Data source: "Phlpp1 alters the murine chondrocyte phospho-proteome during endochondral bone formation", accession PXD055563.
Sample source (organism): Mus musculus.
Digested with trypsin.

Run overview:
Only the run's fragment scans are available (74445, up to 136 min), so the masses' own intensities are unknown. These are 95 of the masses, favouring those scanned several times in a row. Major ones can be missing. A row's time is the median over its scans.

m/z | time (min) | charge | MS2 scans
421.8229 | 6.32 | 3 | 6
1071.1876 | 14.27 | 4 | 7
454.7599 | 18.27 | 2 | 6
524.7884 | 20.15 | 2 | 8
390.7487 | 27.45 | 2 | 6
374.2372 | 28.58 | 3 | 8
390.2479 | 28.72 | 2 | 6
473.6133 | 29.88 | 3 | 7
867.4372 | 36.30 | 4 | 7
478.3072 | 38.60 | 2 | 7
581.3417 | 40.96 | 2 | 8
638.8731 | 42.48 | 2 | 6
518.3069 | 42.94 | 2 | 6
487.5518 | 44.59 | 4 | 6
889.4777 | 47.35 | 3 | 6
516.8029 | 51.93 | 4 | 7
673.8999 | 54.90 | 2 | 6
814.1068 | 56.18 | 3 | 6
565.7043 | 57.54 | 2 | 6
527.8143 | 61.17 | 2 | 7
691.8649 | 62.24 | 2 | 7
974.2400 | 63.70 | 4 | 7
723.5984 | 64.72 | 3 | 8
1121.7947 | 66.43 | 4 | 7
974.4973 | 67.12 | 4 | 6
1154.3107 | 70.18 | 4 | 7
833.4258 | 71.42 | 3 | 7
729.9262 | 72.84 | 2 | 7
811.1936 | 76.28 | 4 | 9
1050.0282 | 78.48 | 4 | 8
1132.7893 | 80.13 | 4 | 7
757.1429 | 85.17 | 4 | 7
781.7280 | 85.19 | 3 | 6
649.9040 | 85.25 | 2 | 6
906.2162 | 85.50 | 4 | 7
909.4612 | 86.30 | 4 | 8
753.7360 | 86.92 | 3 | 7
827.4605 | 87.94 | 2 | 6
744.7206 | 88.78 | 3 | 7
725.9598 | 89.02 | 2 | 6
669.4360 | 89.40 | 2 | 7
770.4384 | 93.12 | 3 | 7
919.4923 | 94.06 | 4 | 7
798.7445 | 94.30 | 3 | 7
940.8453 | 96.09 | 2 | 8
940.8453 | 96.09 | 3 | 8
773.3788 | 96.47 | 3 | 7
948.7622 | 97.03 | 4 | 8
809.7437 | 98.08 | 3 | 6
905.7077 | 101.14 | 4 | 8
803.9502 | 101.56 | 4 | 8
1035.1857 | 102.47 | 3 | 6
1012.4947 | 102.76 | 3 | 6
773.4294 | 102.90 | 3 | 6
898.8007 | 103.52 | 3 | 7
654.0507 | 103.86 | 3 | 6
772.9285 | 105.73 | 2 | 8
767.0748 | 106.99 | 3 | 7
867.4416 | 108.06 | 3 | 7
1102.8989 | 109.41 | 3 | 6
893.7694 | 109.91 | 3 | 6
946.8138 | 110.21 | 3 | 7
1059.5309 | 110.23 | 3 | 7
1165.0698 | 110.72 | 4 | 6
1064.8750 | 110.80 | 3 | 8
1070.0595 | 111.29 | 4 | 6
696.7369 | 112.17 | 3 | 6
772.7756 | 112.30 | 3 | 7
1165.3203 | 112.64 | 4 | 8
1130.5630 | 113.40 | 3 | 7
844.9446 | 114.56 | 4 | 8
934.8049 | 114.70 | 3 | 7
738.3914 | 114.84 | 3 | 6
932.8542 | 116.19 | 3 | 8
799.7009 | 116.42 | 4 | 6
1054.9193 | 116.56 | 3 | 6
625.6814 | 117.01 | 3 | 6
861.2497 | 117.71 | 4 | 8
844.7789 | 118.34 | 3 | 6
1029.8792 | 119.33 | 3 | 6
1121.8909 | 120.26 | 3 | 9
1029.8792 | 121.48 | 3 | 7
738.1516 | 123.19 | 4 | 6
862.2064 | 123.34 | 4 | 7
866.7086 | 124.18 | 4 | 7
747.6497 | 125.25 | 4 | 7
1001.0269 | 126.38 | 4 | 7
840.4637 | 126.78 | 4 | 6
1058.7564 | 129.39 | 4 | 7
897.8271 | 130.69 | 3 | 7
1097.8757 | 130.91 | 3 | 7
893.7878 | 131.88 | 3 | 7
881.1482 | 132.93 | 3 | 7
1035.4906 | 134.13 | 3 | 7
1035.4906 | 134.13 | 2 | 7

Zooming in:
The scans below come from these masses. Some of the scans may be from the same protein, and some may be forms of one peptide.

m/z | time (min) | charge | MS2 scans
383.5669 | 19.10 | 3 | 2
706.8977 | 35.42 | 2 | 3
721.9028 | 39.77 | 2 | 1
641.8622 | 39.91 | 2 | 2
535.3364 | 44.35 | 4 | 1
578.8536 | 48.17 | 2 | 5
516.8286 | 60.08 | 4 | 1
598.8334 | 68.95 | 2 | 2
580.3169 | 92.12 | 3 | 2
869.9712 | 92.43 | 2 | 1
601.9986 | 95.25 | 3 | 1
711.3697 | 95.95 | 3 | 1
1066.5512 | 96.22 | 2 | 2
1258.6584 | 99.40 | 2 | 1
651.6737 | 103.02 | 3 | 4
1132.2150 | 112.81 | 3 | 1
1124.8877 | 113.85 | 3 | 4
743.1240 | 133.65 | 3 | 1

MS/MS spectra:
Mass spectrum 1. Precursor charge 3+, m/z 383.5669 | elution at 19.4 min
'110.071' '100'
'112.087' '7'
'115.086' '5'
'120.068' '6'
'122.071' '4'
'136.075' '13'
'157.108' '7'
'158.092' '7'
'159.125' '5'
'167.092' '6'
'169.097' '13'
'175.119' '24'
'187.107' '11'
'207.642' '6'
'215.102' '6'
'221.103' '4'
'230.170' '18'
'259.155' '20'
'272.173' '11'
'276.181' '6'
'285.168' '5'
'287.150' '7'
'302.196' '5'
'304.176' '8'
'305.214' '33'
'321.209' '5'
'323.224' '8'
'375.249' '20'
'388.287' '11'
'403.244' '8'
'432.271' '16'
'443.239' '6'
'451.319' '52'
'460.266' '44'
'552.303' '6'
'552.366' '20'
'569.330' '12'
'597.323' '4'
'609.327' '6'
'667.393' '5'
Marked peaks: immonium H (110.071), immonium R-NH3 (112.087), a_2 (276.181), b_2-NH3 (287.150), b_2 (304.176), tag ion (305.214), a_3 (375.249), b_3 (403.244), a_4 (432.271), b_4-NH3 (443.239), y_1 (451.319), b_4 (460.266), y_2 (552.366), a_5 (569.330), b_5 (597.323)
Sequence: RFVGHTK(tmtpro), probability 0.98

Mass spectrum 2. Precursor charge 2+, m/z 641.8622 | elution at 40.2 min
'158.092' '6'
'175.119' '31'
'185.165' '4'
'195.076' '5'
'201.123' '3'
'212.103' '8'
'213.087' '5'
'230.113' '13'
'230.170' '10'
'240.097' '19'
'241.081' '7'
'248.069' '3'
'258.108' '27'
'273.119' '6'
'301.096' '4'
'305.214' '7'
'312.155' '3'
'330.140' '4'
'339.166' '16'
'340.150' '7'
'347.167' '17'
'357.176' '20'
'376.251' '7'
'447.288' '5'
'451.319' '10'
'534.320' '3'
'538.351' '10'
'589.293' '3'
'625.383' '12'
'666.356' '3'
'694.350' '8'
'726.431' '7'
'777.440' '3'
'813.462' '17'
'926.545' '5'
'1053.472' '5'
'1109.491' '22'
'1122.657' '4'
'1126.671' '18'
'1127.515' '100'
Marked peaks: a_2 (230.113), b_2-H2O (240.097), b_2-NH3 (241.081), b_2 (258.108), tag ion (305.214), b_3-H2O (339.166), b_3-NH3 (340.150), b_3 (357.176), y_1 (451.319), y_2 (538.351), y_3 (625.383), y_4 (726.431), y_5 (813.462), y_6 (926.545)
Sequence: QEVISTSSK(tmtpro), probability 0.99

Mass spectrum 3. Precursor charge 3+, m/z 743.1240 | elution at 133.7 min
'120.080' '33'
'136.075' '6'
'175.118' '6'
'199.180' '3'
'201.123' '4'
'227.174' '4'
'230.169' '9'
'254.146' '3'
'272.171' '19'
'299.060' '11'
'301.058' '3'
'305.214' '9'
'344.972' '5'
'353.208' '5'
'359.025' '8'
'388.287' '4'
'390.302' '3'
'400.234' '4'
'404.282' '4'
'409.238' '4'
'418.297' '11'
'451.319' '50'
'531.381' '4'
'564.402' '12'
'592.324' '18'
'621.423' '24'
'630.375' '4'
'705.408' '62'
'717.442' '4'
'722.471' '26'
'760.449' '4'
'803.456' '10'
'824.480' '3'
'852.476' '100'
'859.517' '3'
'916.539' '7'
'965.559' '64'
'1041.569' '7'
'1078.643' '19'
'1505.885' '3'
Marked peaks: immonium F (120.080), internal-LL-CO (199.180), internal-LS (201.123), internal-LL (227.174), tag ion (305.214), y_1 (451.319), y_2 (564.402), b_3 (592.324), y_3 (621.423), b_4 (705.408), y_4 (722.471), a_5 (824.480), b_5 (852.476), b_6 (965.559), b_7 (1078.643), b_11 (1505.885)
Sequence: (tmtpro)-SEALFLLLSNLTGLK(tmtpro), probability 0.99

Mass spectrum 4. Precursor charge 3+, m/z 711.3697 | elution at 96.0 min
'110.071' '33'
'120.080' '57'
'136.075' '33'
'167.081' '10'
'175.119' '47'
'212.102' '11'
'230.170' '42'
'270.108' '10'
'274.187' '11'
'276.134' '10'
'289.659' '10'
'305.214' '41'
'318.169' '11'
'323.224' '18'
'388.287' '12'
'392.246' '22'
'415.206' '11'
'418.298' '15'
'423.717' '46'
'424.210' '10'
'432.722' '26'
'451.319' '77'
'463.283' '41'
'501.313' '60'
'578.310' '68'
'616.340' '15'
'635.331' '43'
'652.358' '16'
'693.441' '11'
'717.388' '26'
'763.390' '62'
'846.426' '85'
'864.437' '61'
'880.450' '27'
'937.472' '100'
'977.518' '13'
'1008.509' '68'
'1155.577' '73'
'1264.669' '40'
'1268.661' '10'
Marked peaks: immonium F (120.080), immonium Y (136.075), y_1 (175.119), y_2 (274.187), internal-FAG (276.134), tag ion (305.214), b_1 (392.246), b_2 (463.283), y_4 (501.313), b_3 (578.310), y_5 (616.340), b_4 (635.331), y_6 (717.388), b_5 (763.390), b_6-H2O (846.426), b_6 (864.437), y_7 (880.450), y_8 (937.472), b_7 (977.518), y_9 (1008.509), y_10 (1155.577), y_11 (1268.661)
Sequence: (tmtpro)-SADGQTLFAGYTDNLVR, probability 0.99

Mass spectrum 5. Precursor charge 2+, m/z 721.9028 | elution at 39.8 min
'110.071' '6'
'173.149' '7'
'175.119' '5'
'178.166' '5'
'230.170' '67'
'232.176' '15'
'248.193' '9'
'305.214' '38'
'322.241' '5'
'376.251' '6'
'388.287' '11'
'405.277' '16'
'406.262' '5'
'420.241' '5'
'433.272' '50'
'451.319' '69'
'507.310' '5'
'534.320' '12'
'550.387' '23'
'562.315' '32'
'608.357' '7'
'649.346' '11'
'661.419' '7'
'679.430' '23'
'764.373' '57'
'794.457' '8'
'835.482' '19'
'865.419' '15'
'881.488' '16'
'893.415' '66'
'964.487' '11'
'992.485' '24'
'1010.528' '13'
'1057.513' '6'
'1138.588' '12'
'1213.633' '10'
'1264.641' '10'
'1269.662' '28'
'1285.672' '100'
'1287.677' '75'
Marked peaks: tag ion (305.214), a_1 (405.277), b_1 (433.272), y_1 (451.319), a_2 (534.320), y_2 (550.387), b_2 (562.315), b_3 (649.346), y_3-H2O (661.419), y_3 (679.430), b_4 (764.373), y_4 (794.457), a_5 (865.419), y_5 (881.488), b_5 (893.415), a_6 (964.487), b_6 (992.485), y_6 (1010.528)
Sequence: (tmtpro)-QESDEVK(tmtpro), probability 0.99

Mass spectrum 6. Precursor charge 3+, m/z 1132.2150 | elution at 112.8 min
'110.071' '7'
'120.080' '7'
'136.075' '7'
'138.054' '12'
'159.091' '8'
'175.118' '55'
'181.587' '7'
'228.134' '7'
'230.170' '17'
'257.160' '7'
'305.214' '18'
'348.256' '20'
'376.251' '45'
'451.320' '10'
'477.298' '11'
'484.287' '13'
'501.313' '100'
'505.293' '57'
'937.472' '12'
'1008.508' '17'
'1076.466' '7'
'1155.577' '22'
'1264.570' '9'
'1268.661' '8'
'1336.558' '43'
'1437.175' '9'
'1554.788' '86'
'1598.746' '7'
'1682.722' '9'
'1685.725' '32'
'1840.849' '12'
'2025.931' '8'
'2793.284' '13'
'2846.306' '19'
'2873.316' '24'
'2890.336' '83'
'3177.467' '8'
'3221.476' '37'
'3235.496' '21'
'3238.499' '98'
Marked peaks: immonium F (120.080), immonium Y (136.075), immonium W (159.091), y_1 (175.118), internal-NL (228.134), y_2-NH3 (257.160), tag ion (305.214), a_1 (348.256), b_1 (376.251), a_2 (477.298), y_4-NH3 (484.287), y_4 (501.313), b_2 (505.293), y_8 (937.472), y_9 (1008.508), y_10 (1155.577), y_11 (1268.661), y_14 (1554.788), b_14 (1840.849), b_16 (2025.931), y_25 (2793.284), y_26-NH3 (2873.316), y_26 (2890.336)
Sequence: (tmtpro)-AEPPQC(cam)TSLAWSADGQTLFAGYTDNLVR + a sodium ion in place of a proton (+21.982 Da) (site open), probability 0.40

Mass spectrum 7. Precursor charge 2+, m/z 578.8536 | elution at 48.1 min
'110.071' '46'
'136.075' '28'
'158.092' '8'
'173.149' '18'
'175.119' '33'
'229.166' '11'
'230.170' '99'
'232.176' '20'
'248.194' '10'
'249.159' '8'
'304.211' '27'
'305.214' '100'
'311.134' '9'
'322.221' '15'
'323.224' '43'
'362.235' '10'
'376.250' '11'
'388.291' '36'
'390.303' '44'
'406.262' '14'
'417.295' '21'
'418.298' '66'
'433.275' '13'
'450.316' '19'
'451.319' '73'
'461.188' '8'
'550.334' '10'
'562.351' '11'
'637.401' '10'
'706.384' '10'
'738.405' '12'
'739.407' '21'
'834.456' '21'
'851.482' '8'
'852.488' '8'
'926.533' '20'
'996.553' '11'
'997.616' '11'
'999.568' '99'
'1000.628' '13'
Marked peaks: nothing assigned
Sequence: unassigned

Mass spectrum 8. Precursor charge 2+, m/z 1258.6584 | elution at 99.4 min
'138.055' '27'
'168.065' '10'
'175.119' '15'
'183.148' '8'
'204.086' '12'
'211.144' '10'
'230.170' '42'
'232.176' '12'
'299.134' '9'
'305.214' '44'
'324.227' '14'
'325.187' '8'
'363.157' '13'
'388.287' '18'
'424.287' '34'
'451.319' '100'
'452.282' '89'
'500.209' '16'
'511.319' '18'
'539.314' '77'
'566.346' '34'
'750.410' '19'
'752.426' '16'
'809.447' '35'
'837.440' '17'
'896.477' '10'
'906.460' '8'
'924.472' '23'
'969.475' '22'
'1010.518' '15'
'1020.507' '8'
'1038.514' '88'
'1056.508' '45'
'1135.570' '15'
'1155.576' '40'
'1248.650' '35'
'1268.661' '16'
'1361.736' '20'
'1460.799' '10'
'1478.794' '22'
Marked peaks: internal-PI-CO (183.148), internal-PI (211.144), internal-SPN (299.134), tag ion (305.214), internal-PII (324.227), internal-NPI (325.187), a_1 (424.287), y_1 (451.319), b_1 (452.282), internal-PNSSN (500.209), a_2 (511.319), b_2 (539.314), y_2 (566.346), b_4 (750.410), y_3 (752.426), y_4 (809.447), b_5 (837.440), a_6 (896.477), b_6-H2O (906.460), b_6 (924.472), y_5 (969.475), a_7 (1010.518), b_7-H2O (1020.507), b_7 (1038.514), y_6 (1056.508), b_8 (1135.570), y_7 (1155.576), b_9 (1248.650), y_8 (1268.661), b_10 (1361.736), b_11 (1460.799), y_10 (1478.794)
Sequence: (tmtpro)-FSPNSSNPIIVSC(cam)GWDK(tmtpro), probability 0.99

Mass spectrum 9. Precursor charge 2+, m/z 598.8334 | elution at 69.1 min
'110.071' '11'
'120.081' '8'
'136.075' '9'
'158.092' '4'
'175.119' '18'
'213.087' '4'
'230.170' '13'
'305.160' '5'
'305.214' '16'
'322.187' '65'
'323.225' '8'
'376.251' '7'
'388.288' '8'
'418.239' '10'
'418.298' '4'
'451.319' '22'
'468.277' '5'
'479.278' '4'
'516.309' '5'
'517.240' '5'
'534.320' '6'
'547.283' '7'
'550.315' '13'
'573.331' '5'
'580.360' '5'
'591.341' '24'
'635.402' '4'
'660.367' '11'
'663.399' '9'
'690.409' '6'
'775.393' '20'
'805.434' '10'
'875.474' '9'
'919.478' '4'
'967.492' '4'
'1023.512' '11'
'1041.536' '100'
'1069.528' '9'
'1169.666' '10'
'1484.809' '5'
Marked peaks: immonium F (120.081), y_1-NH3 (158.092), y_1 (175.119), y_2-NH3 (305.160), tag ion (305.214), y_2 (322.187), b_2 (479.278), y_4-NH3 (517.240), b_3 (550.315), a_4 (635.402), b_4 (663.399), b_6 (875.474)
Sequence: (tmtpro)-SSAIPDFR, probability 0.99

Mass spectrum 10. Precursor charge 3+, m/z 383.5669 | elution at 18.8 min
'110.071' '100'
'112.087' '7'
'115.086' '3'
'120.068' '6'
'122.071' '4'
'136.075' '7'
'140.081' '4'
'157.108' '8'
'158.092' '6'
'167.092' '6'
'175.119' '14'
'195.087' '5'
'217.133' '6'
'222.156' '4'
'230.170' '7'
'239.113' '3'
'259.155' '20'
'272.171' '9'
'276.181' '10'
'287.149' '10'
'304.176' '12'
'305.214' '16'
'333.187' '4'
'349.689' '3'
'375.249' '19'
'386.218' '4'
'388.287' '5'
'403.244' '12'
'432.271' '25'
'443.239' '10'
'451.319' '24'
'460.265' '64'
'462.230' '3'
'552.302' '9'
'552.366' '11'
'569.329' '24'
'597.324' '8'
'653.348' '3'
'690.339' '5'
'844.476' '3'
Same precursor as scan 1. Recurring here: scan 1's b_2, b_3, b_4, b_5, y_1 and y_2.
Marked peaks: immonium H (110.071), immonium R-NH3 (112.087), internal-GH-CO (167.092), internal-GH (195.087), internal-HT (239.113), a_2 (276.181), b_2-NH3 (287.149), b_2 (304.176), tag ion (305.214), b_6++ (349.689), a_3 (375.249), b_3-NH3 (386.218), b_3 (403.244), a_4 (432.271), b_4-NH3 (443.239), y_1 (451.319), b_4 (460.265), y_2 (552.366), a_5 (569.329), b_5 (597.324)
Sequence: RFVGHTK(tmtpro), probability 0.98

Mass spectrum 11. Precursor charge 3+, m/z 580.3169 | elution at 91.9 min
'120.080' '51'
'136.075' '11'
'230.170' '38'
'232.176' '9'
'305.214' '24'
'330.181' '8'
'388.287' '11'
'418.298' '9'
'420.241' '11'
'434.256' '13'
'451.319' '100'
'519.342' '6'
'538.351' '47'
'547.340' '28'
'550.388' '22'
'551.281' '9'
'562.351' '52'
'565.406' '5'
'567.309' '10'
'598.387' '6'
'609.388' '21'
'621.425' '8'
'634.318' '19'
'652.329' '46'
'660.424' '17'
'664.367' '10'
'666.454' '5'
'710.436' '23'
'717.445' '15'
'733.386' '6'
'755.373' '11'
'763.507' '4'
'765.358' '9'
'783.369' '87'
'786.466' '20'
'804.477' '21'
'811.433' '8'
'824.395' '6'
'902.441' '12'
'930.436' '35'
Marked peaks: immonium F (120.080), tag ion (305.214), b_1 (420.241), y_1 (451.319), y_2 (538.351), b_2 (551.281), y_3 (609.388), b_3-H2O (634.318), b_3 (652.329), y_4 (710.436), a_4 (755.373), b_4-H2O (765.358), b_4 (783.369), a_5 (902.441), b_5 (930.436)
Sequence: (tmtpro)-DMTMFVTASK(tmtpro), probability 0.99

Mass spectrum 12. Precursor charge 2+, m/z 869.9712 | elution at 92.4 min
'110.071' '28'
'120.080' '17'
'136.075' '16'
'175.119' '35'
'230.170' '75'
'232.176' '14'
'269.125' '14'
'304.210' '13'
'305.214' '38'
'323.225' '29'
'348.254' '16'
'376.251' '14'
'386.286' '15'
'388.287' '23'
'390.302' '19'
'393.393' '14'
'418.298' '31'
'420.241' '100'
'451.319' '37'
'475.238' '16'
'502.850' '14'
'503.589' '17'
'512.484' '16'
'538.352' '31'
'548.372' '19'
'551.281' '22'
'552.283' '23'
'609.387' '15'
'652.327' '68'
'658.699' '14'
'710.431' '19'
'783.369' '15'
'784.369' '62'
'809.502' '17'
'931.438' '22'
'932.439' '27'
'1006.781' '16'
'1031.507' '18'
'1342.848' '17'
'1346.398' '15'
Same neutral mass as scan 11, at another charge. Recurring here: scan 11's b_1, b_2, b_3, b_4, y_1, y_2, y_3 and y_4.
Marked peaks: immonium F (120.080), tag ion (305.214), b_1 (420.241), y_1 (451.319), y_2 (538.352), b_2 (551.281), y_3 (609.387), b_3 (652.327), y_4 (710.431), b_4 (783.369), y_5 (809.502)
Sequence: (tmtpro)-DMTMFVTASK(tmtpro), probability 0.99

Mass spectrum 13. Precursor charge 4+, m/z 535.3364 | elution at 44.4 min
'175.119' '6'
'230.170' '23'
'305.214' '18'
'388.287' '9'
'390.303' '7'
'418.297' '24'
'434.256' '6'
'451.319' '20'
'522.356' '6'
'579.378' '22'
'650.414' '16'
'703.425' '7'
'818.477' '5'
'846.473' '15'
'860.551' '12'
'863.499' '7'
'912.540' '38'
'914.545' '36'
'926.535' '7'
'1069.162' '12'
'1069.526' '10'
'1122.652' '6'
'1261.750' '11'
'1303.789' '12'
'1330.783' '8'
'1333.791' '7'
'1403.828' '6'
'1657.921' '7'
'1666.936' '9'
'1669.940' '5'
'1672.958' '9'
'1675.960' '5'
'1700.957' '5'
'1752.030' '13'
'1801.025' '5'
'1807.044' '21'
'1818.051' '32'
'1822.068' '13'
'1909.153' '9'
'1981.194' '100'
Marked peaks: tag ion (305.214), y_1 (451.319), y_2 (522.356), y_3 (579.378), y_4 (650.414), a_5 (818.477), b_5 (846.473), y_6 (860.551), b_6-NH3 (1261.750)
Sequence: (tmtpro)-RAQGEK(tmtpro)PLAGAK(tmtpro), probability 0.99

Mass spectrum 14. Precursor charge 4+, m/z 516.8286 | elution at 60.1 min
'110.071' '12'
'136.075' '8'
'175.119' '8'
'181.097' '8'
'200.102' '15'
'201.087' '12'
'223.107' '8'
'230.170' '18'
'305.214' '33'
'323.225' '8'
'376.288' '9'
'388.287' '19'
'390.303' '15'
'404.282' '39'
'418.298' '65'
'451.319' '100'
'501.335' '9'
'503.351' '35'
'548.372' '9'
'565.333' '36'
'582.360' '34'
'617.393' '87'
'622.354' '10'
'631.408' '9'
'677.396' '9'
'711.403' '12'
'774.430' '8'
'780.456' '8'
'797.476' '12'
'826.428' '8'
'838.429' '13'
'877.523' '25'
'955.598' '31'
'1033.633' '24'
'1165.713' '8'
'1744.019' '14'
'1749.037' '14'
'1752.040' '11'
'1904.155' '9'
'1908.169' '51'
Marked peaks: y_1 (175.119), tag ion (305.214), b_3 (677.396), y_6 (955.598)
Sequence: (tmtpro)-MQIK(tmtpro)PPGK(tmtpro)PR, probability 0.90

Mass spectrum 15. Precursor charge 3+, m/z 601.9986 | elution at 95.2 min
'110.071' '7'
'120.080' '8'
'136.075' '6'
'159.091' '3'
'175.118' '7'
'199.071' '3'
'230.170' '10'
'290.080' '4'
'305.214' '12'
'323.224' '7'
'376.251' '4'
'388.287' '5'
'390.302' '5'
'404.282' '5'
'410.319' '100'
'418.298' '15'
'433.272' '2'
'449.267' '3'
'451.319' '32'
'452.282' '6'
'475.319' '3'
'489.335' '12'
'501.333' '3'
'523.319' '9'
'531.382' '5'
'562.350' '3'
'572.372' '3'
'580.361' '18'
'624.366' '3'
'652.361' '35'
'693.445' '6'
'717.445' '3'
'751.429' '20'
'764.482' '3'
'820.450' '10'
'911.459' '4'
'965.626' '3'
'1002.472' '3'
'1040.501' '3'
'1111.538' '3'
Marked peaks: immonium F (120.080), tag ion (305.214), y_1 (451.319), b_1 (452.282), b_2 (523.319), y_2-H2O (562.350), y_2 (580.361), a_3 (624.366), b_3 (652.361), y_3 (693.445), b_4 (751.429), y_4 (764.482), b_5 (911.459), b_6 (1040.501), b_7 (1111.538)
Sequence: (tmtpro)-FAEVC(cam)EALEK(tmtpro), probability 0.99

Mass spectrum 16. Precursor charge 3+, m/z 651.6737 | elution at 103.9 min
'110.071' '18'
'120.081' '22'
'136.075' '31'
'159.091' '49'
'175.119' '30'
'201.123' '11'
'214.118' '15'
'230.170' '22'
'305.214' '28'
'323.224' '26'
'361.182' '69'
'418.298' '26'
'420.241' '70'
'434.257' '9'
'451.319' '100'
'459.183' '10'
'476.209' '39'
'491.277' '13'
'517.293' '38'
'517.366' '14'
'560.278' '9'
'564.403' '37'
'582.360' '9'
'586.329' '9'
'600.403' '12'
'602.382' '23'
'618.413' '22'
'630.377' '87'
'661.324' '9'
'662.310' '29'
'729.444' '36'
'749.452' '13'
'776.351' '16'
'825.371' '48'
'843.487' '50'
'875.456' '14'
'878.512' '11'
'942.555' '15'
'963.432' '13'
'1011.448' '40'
Marked peaks: immonium Y (136.075), immonium W (159.091), y_1 (175.119), internal-VN (214.118), tag ion (305.214), y_3 (361.182), b_1 (420.241), y_4-NH3 (459.183), y_4 (476.209), b_2 (517.293), a_3 (602.382), b_3 (630.377), y_6 (662.310), b_4 (729.444), y_7 (825.371), b_5 (843.487), b_6 (942.555), y_8 (1011.448)
Sequence: (tmtpro)-DPIVNVWYSVN(deam)GER, probability 0.99

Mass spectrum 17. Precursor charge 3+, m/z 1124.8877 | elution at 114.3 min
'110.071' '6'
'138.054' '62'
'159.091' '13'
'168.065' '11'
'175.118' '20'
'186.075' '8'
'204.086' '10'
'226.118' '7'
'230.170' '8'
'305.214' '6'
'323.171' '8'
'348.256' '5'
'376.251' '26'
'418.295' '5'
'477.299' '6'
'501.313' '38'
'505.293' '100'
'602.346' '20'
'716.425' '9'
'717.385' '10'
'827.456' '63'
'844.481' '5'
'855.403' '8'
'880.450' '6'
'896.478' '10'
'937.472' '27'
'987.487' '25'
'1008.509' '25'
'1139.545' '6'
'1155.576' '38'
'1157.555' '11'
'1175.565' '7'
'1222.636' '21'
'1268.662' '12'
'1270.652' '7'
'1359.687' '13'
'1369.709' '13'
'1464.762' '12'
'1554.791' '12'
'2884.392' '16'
Relative to scan 4, the neutral mass is about 1240.55 Da heavier. Shared peaks include that scan's y_1, y_4, y_6, y_7, y_8, y_9, y_10 and y_11.
Marked peaks: immonium W (159.091), y_1 (175.118), internal-PQ (226.118), tag ion (305.214), internal-PPQ (323.171), a_1 (348.256), b_1 (376.251), a_2 (477.299), y_4 (501.313), b_2 (505.293), b_3 (602.346), y_6 (717.385), b_5 (827.456), y_7 (880.450), y_8 (937.472), b_6 (987.487), y_9 (1008.509), y_10 (1155.576), b_8-H2O (1157.555), b_8 (1175.565), y_11 (1268.662), b_10 (1359.687), y_12 (1369.709), y_14 (1554.791)
Sequence: (tmtpro)-AEPPQC(cam)TSLAWSADGQTLFAGYTDNLVR, probability 0.99

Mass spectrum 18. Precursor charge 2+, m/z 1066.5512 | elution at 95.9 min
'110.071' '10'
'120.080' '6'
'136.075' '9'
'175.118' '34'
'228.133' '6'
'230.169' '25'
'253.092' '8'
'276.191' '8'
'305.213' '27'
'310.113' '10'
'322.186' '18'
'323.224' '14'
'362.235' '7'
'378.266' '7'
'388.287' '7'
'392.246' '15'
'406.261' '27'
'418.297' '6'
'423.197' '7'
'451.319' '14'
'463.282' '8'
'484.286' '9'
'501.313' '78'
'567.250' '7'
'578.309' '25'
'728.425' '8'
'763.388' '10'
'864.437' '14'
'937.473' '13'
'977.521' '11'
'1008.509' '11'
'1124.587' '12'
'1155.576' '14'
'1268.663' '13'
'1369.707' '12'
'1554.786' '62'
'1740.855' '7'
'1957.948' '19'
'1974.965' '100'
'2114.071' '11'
The same neutral mass as scan 4, in a different charge state and at about the same time. The peaks in common include that scan's b_6, b_7, y_1, y_4, y_8, y_9, y_10 and y_11.
Marked peaks: immonium F (120.080), immonium Y (136.075), y_1 (175.118), internal-NL (228.133), tag ion (305.213), b_1 (392.246), b_2 (463.282), y_4-NH3 (484.286), y_4 (501.313), b_3 (578.309), b_5 (763.388), b_6 (864.437), y_8 (937.473), b_7 (977.521), y_9 (1008.509), b_8 (1124.587), y_10 (1155.576), y_11 (1268.663), y_12 (1369.707), y_14 (1554.786), y_16 (1740.855)
Sequence: (tmtpro)-SADGQTLFAGYTDNLVR, probability 0.99

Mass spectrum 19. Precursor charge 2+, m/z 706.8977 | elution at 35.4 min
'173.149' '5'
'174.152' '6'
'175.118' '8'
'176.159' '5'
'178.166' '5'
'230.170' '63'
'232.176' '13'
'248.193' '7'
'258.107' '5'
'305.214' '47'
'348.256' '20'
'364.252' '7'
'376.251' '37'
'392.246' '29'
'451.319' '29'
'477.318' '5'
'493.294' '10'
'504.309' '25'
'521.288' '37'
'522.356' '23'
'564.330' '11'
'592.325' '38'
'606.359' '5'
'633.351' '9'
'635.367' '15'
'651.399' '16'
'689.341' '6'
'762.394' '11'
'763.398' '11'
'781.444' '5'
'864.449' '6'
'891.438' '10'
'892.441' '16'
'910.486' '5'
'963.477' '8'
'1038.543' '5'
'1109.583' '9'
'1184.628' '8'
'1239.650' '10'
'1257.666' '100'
Marked peaks: tag ion (305.214), a_1 (348.256), b_1 (376.251), y_1 (451.319), b_2 (504.309), y_2 (522.356), b_3 (633.351), y_3 (651.399), b_4 (762.394), b_5 (891.438)
Sequence: (tmtpro)-AQEEEAK(tmtpro), probability 0.99

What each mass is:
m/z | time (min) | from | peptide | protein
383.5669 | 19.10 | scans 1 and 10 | RFVGHTK(tmtpro) | Rack1
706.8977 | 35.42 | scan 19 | (tmtpro)-AQEEEAK(tmtpro) | Ogfod1 (or a close relative)
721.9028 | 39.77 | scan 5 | (tmtpro)-QESDEVK(tmtpro) | Mphosph10
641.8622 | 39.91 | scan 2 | QEVISTSSK(tmtpro) | Rack1
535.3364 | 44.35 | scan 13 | (tmtpro)-RAQGEK(tmtpro)PLAGAK(tmtpro) | Ahcyl2 (or a close relative)
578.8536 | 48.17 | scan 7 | unknown | -
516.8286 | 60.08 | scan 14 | (tmtpro)-MQIK(tmtpro)PPGK(tmtpro)PR | Mphosph10
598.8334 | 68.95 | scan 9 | (tmtpro)-SSAIPDFR | Agfg1
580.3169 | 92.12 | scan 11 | (tmtpro)-DMTMFVTASK(tmtpro) | Eif3i
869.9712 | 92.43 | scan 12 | (tmtpro)-DMTMFVTASK(tmtpro) | Eif3i
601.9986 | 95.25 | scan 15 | (tmtpro)-FAEVC(cam)EALEK(tmtpro) | Ogfod1
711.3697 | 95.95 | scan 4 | (tmtpro)-SADGQTLFAGYTDNLVR | Rack1
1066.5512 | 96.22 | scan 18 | (tmtpro)-SADGQTLFAGYTDNLVR | Rack1
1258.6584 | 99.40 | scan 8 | (tmtpro)-FSPNSSNPIIVSC(cam)GWDK(tmtpro) | Rack1
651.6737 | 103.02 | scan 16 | (tmtpro)-DPIVNVWYSVN(deam)GER | Eif3i
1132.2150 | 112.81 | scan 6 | (tmtpro)-AEPPQC(cam)TSLAWSADGQTLFAGYTDNLVR + a sodium ion in place of a proton (+21.982 Da) (site open) (only a guess) | Rack1, if the peptide is right
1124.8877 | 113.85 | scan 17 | (tmtpro)-AEPPQC(cam)TSLAWSADGQTLFAGYTDNLVR | Rack1
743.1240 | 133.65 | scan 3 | (tmtpro)-SEALFLLLSNLTGLK(tmtpro) | Ogfod1

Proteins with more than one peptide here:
- Scans 1, 2, 4, 8, 10, 17 and 18: 5 peptides of Small ribosomal subunit protein RACK1 (Rack1, P68040). These scans cover residues 100-106, 156-172 and 272-308 of its 317 residues. Scan 6 may belong here too.
- Scans 3, 15 and 19: 3 peptides of Prolyl 3-hydroxylase OGFOD1 (Ogfod1, Q3U0K8). These scans cover residues 304-313, 350-364 and 424-430 of its 545 residues. 1 of the peptides could also come from a close relative.
- Scans 5 and 14: 2 peptides of U3 small nucleolar ribonucleoprotein protein MPP10 (Mphosph10, Q810V0). These scans cover residues 187-196 and 352-358 of its 681 residues.
- Scans 11, 12 and 16: 2 peptides of Eukaryotic translation initiation factor 3 subunit I (Eif3i, Q9QZD9). These scans cover residues 31-44 and 199-208 of its 325 residues.